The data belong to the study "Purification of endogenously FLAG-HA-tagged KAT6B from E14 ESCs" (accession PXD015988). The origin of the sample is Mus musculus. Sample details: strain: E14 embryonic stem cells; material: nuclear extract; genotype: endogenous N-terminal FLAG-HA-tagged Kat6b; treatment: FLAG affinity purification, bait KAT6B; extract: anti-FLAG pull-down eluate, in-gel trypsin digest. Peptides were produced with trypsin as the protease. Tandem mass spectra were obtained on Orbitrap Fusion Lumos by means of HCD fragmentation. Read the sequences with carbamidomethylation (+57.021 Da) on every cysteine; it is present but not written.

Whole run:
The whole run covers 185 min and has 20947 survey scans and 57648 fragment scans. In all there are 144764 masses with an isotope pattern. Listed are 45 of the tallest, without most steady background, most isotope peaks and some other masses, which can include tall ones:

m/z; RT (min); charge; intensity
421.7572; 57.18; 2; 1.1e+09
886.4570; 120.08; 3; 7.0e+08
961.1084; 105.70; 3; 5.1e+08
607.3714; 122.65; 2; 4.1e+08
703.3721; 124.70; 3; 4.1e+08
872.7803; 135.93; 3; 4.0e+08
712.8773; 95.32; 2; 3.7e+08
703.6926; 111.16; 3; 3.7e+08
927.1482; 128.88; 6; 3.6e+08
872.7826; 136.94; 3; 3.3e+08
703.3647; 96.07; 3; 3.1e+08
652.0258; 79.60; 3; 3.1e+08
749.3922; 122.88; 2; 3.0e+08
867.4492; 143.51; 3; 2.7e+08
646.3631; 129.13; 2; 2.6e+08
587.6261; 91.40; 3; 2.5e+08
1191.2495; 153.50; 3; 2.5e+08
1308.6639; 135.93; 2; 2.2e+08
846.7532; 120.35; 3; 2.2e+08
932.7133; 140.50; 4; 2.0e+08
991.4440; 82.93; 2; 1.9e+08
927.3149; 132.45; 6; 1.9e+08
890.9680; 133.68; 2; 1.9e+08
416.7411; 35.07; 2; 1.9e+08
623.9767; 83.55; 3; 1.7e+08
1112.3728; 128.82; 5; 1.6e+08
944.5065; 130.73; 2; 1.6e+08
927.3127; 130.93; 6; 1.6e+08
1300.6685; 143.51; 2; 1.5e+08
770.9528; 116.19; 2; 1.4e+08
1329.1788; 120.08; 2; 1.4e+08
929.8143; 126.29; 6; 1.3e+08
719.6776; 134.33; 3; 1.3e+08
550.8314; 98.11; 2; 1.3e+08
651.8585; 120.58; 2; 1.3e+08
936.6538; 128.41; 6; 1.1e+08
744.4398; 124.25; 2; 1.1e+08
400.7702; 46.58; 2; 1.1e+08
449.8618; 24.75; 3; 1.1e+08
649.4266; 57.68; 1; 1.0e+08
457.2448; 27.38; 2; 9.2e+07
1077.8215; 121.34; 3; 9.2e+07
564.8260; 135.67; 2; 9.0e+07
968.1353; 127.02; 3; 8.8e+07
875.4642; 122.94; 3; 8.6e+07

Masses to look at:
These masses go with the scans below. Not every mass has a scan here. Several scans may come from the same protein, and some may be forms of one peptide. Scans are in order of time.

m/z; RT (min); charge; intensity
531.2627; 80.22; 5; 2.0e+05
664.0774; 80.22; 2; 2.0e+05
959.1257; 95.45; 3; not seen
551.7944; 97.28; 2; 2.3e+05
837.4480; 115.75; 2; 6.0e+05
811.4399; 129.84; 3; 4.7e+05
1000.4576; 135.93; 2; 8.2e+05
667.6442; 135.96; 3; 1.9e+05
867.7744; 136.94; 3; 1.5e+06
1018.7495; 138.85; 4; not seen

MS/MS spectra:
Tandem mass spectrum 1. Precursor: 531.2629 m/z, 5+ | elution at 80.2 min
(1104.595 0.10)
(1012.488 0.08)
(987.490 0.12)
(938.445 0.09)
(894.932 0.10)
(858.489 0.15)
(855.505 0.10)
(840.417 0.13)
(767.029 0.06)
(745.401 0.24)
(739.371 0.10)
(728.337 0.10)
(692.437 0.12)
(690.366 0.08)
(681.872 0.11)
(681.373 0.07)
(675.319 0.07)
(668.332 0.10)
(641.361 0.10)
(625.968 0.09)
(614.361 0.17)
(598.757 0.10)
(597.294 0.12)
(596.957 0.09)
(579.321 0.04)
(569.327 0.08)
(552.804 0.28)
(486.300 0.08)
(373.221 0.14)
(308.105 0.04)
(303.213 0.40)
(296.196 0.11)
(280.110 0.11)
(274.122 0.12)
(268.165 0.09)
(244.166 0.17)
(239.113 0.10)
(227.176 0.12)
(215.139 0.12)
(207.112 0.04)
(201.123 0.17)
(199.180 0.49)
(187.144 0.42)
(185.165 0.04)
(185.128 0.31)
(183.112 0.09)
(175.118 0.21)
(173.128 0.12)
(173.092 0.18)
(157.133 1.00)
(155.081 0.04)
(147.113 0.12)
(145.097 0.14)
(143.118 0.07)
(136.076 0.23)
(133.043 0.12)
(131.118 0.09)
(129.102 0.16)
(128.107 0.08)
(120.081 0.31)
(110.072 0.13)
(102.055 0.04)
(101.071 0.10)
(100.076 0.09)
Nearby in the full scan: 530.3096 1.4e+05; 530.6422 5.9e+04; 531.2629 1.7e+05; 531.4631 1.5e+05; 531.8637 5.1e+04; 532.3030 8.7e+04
Peak labels:
mz,ion
175.118,y1
303.213,y2
668.332,y5
739.371,y6
840.417,y7
987.490,y8
894.932,y15(2+)
596.957,y15(3+)
938.445,y16(2+)
625.968,y16(3+)
728.337,y18(3+)
185.128,b2
157.133,a2
102.055,E immonium
110.072,H immonium
120.081,F immonium
133.043,C(cam) immonium
136.076,Y immonium
597.294,y15(3+) iso1
Best hit: AIATLCFSPSHETHLFTASYDKR, probability 90%

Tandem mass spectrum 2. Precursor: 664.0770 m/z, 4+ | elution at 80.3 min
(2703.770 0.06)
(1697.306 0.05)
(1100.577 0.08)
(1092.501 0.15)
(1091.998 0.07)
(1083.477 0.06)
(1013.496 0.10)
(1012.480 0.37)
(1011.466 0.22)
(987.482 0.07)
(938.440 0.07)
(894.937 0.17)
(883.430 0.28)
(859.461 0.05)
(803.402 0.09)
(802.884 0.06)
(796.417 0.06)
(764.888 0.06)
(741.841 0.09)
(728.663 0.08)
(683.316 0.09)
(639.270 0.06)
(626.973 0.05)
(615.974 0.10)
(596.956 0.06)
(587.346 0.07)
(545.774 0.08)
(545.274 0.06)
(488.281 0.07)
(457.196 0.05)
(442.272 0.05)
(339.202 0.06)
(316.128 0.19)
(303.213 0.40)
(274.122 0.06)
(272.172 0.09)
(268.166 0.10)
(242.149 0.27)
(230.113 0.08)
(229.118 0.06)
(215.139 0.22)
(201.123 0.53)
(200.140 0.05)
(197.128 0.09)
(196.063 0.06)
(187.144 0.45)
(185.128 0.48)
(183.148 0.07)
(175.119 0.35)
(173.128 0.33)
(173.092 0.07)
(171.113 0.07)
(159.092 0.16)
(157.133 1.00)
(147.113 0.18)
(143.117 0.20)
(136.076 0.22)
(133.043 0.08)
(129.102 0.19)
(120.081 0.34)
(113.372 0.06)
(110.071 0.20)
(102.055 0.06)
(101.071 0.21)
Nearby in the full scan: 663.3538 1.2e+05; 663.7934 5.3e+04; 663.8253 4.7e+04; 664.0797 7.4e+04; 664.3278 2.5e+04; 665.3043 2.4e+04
Peak labels:
mz,ion
175.119,y1
303.213,y2
987.482,y8
1100.577,y9
802.884,y13(2+)
894.937,y15(2+)
596.956,y15(3+)
938.440,y16(2+)
1091.998,y18(2+)
185.128,b2
1083.477,y18-NH3(2+)
339.202,b4-H2O
157.133,a2
102.055,E immonium
110.071,H immonium
120.081,F immonium
133.043,C(cam) immonium
136.076,Y immonium
1092.501,y18(2+) iso1
Best hit: AIATLCFSPSHETHLFTASYDKR as its M+1 isotope, probability 90%

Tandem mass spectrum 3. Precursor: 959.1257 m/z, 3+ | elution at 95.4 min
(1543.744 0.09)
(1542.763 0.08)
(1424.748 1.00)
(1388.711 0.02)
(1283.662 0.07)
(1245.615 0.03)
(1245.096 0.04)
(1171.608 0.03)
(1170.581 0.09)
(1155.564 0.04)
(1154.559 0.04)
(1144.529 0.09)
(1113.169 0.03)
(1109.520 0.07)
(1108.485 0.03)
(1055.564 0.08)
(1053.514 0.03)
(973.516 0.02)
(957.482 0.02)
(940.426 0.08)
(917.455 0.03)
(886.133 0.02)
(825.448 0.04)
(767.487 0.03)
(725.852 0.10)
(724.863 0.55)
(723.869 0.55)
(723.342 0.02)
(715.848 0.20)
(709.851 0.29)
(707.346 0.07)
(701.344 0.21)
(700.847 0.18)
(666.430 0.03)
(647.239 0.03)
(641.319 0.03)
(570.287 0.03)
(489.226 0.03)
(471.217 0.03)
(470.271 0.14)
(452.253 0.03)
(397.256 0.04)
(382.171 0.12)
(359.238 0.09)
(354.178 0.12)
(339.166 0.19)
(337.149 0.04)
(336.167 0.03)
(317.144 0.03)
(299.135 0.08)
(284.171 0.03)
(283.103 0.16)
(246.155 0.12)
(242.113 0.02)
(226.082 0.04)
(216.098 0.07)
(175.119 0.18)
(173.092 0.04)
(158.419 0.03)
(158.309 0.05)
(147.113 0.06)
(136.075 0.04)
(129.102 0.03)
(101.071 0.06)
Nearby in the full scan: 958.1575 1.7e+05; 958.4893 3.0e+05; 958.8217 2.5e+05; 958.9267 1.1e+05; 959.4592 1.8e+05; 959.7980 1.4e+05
Peak labels:
mz,ion
147.113,y1
284.171,y2
397.256,y3
666.430,y6
767.487,y7
1055.564,y9
1170.581,y10
1283.662,y11
1542.763,y13
1144.529,y21(2+)
173.092,b2
489.226,b5
129.102,y1-H2O
242.113,b3-H2O
471.217,b5-H2O
570.287,b6-H2O
641.319,b7-H2O
101.071,Q immonium
Best hit: ATSQTVATCGGEAVCVIDCQTGLVLHK, probability 90%

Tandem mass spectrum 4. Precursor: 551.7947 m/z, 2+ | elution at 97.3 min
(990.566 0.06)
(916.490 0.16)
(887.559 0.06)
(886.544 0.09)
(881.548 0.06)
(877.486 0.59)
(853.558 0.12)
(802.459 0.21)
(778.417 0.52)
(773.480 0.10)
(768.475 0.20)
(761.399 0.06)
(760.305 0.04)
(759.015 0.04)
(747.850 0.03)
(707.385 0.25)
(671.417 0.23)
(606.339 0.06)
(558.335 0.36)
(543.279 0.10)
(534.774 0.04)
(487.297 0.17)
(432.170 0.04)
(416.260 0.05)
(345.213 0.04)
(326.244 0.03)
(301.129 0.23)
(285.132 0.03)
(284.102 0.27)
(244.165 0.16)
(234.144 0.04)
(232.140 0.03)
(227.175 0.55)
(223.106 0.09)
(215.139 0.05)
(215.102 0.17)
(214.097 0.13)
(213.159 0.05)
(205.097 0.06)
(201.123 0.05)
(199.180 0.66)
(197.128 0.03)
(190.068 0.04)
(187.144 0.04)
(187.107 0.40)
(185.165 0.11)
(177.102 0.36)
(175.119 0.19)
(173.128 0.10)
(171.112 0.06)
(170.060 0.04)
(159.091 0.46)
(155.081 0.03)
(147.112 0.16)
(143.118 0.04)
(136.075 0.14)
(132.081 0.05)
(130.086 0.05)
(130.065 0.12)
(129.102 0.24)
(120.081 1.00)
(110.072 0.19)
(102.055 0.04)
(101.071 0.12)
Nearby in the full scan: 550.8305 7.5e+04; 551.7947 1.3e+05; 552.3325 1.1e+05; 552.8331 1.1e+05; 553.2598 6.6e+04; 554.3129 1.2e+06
Peak labels:
mz,ion
175.119,y1
416.260,y4
487.297,y5
558.335,y6
671.417,y7
802.459,y8
301.129,b2
432.170,b3
284.102,b2-NH3
543.279,precursor-NH3(2+)
159.091,W immonium
Best hit: WNMLAAAGLR, probability 99%
Likely also present: ILVATNLFGR, 2+, precursor 552.33. Ions: b2 227.175, y2 232.140, b3 326.244, y6 707.385, y7 778.417, y8 877.486, y9 990.566

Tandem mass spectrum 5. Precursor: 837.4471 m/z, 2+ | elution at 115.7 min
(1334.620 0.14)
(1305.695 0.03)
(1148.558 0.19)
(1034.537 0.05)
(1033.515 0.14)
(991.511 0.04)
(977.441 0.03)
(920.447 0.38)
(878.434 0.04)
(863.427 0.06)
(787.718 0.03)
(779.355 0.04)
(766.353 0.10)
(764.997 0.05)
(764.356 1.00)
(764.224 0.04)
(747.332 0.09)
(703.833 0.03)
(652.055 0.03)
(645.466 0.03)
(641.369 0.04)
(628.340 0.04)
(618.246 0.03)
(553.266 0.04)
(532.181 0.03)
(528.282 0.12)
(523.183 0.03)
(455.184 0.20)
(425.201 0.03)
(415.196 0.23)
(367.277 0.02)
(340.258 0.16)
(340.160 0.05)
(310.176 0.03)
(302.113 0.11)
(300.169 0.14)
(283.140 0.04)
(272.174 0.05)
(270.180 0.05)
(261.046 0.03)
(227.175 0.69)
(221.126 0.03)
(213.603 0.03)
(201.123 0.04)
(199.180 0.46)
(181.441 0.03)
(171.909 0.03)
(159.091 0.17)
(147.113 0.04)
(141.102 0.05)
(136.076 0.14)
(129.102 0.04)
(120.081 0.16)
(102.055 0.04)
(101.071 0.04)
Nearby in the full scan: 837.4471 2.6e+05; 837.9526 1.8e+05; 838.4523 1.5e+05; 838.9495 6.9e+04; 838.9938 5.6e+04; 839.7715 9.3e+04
Peak labels:
mz,ion
147.113,y1
310.176,y2
425.201,y3
553.266,y4
764.356,y6
863.427,y7
920.447,y8
1033.515,y9
1148.558,y10
1334.620,y11
227.175,b2
340.258,b3
641.369,b5
129.102,y1-H2O
747.332,y6-NH3
199.180,a2
270.180,int IGV
272.174,int LW-CO
300.169,int LW
302.113,int WD
340.160,int PNQ
415.196,int LWD
455.184,int PNQD
528.282,int ILWD
618.246,int PNQDY
101.071,Q immonium
136.076,Y immonium
159.091,W immonium
Best hit: IILWDIGVPNQDYK, probability 99%

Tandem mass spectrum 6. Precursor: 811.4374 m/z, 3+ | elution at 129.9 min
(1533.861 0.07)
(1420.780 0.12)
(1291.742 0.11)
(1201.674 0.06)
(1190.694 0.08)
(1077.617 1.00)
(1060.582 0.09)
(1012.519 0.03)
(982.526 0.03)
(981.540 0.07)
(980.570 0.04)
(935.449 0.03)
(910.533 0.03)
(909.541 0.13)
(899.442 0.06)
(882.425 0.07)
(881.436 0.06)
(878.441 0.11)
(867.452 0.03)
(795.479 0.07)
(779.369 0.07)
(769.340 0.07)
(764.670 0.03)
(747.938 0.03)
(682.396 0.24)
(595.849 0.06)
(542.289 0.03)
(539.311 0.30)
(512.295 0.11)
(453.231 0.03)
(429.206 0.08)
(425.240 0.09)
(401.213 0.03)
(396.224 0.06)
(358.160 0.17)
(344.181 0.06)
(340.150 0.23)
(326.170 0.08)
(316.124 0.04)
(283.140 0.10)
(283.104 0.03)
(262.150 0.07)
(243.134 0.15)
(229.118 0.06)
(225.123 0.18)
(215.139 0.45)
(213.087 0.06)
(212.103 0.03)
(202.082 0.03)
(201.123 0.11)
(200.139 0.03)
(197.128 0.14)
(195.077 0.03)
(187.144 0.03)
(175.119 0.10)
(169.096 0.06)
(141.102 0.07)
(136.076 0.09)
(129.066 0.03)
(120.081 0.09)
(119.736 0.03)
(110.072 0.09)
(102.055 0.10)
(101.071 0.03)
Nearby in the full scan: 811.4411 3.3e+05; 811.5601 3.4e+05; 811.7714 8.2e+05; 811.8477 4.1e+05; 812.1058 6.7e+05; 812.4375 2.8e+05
Peak labels:
mz,ion
175.119,y1
512.295,y4
682.396,y6
795.479,y7
909.541,y8
980.570,y9
1077.617,y10
539.311,y10(2+)
1190.694,y11
595.849,y11(2+)
1291.742,y12
1420.780,y13
1533.861,y14
981.540,y18(2+)
243.134,b2
358.160,b3
899.442,b8
1012.519,b9
1060.582,y10-NH3
225.123,b2-H2O
340.150,b3-H2O
453.231,b4-H2O
769.340,b7-NH3
881.436,b8-H2O
882.425,b8-NH3
102.055,a1
215.139,a2
141.102,int PA-CO
169.096,int PA
201.123,int LS
202.082,int SN
229.118,int LD
283.140,int PAN
316.124,int SNN
326.170,int LET-H2O
344.181,int LET
396.224,int LPAN
429.206,int LSNN
110.072,H immonium
Best hit: ELDLSNNLLETLPANLGLSHLR, probability 90%

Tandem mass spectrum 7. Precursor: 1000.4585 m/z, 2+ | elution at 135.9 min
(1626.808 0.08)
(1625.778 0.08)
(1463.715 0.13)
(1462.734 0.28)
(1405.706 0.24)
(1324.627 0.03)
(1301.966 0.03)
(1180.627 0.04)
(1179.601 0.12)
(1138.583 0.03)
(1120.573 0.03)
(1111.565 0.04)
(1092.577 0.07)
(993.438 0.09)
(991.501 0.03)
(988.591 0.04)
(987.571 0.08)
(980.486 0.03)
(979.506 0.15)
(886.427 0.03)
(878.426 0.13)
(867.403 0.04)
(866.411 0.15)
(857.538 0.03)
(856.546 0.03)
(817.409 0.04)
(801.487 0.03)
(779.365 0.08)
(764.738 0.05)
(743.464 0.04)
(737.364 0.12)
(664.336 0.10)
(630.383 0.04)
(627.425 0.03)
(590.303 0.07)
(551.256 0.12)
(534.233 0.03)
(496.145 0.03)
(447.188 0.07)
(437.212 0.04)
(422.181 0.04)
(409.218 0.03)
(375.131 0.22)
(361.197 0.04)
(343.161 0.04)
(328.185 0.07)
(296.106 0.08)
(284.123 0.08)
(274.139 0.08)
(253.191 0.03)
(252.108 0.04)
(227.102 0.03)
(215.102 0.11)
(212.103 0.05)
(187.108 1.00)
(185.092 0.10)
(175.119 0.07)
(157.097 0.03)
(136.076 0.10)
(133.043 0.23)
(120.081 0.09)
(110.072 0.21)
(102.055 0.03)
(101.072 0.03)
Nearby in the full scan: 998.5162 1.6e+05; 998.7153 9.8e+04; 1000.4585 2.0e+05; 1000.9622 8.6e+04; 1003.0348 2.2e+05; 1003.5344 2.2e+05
Peak labels:
mz,ion
175.119,y1
361.197,y2
590.303,y4
737.364,y5
866.411,y6
979.506,y7
1092.577,y8
1179.601,y9
1405.706,y11
1462.734,y12
1625.778,y13
215.102,b2
375.131,b3
187.108,a2
227.102,int PE
284.123,int GPE
447.188,int YGPE
101.072,Q immonium
102.055,E immonium
120.081,F immonium
133.043,C(cam) immonium
136.076,Y immonium
Best hit: DVCYGPESLIEFTQWR, probability 99%

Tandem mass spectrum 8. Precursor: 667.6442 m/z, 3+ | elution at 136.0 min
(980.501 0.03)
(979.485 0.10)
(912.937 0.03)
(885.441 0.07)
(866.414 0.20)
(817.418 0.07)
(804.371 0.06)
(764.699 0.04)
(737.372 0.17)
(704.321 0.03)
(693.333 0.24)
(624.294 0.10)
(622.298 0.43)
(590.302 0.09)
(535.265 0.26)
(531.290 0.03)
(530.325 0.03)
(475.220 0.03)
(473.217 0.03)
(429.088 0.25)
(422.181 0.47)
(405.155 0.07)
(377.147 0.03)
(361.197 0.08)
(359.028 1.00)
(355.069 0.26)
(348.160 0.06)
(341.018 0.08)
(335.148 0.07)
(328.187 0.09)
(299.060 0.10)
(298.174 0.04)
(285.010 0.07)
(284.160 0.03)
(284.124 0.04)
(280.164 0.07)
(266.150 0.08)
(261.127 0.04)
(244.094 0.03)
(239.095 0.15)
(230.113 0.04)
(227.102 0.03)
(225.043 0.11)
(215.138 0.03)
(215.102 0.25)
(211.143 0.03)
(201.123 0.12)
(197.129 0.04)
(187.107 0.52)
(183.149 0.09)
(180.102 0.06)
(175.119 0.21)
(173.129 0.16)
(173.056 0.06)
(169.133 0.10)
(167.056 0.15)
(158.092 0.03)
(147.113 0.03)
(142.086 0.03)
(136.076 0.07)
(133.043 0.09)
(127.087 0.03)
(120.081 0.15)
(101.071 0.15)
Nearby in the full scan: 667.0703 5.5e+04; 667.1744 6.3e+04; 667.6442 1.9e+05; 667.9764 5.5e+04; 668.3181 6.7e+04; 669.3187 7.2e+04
Peak labels:
mz,ion
175.119,y1
361.197,y2
590.302,y4
737.372,y5
866.414,y6
215.102,b2
158.092,y1-NH3
187.107,a2
284.124,int GPE
101.071,Q immonium
120.081,F immonium
133.043,C(cam) immonium
136.076,Y immonium
Best hit: DVCYGPESLIEFTQWR as its M+1 isotope, probability 90%

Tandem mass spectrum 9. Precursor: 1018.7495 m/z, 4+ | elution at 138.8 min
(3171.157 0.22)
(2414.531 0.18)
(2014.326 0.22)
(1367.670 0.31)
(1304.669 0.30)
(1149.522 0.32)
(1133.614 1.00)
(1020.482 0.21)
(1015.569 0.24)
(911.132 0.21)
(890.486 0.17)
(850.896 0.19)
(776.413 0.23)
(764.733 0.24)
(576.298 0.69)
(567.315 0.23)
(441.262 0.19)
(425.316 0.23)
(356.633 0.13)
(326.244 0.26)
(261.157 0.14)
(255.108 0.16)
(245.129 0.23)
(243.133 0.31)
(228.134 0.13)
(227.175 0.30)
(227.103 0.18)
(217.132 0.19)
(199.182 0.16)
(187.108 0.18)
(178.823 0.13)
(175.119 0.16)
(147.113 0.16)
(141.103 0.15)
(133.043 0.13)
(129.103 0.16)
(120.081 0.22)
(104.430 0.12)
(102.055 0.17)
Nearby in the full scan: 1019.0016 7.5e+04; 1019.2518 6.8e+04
Peak labels:
mz,ion
147.113,y1
576.298,y5
776.413,y7
1133.614,y10
567.315,y10(2+)
1304.669,y12
129.103,y1-H2O
133.043,a1
102.055,E immonium
120.081,F immonium
Best hit: CTNNQLGDVTALHQFPELEELNLEGNPFLTVSDNLK as its M+2 isotope, probability 20% or CTNN[+0.9840]QLGDVTALHQFPELEELNLEGNPFLTVSDNLK as its M+1 isotope, probability 15% or CTN[+0.9840]NQLGDVTALHQFPELEELNLEGNPFLTVSDNLK as its M+1 isotope, probability 15% or something unlisted, probability 50%
The extra dalton could be deamidation or an isotope peak.

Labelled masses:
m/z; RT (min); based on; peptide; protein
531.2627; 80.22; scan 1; AIATLCFSPSHETHLFTASYDKR; LRWD1
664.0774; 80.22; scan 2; AIATLCFSPSHETHLFTASYDKR as its M+1 isotope; LRWD1
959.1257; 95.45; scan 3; ATSQTVATCGGEAVCVIDCQTGLVLHK; LRWD1
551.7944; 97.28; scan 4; WNMLAAAGLR; LRWD1
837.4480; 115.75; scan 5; IILWDIGVPNQDYK; LRWD1
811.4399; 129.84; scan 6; ELDLSNNLLETLPANLGLSHLR; LRWD1
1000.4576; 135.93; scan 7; DVCYGPESLIEFTQWR; LRWD1
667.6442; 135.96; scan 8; DVCYGPESLIEFTQWR as its M+1 isotope; LRWD1
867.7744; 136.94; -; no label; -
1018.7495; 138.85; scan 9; CTNNQLGDVTALHQFPELEELNLEGNPFLTVSDNLK as its M+2 isotope (only a guess); LRWD1, if the peptide is right

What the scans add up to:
- Scans 1, 2, 3, 4, 5, 6, 7 and 8: 6 peptides of Leucine-rich repeat and WD repeat-containing protein 1 (LRWD1, Q8BUI3). These scans cover residues 51-72, 176-191, 310-336, 364-373 and 396-432 of its 648 residues. Scan 9 may belong here too.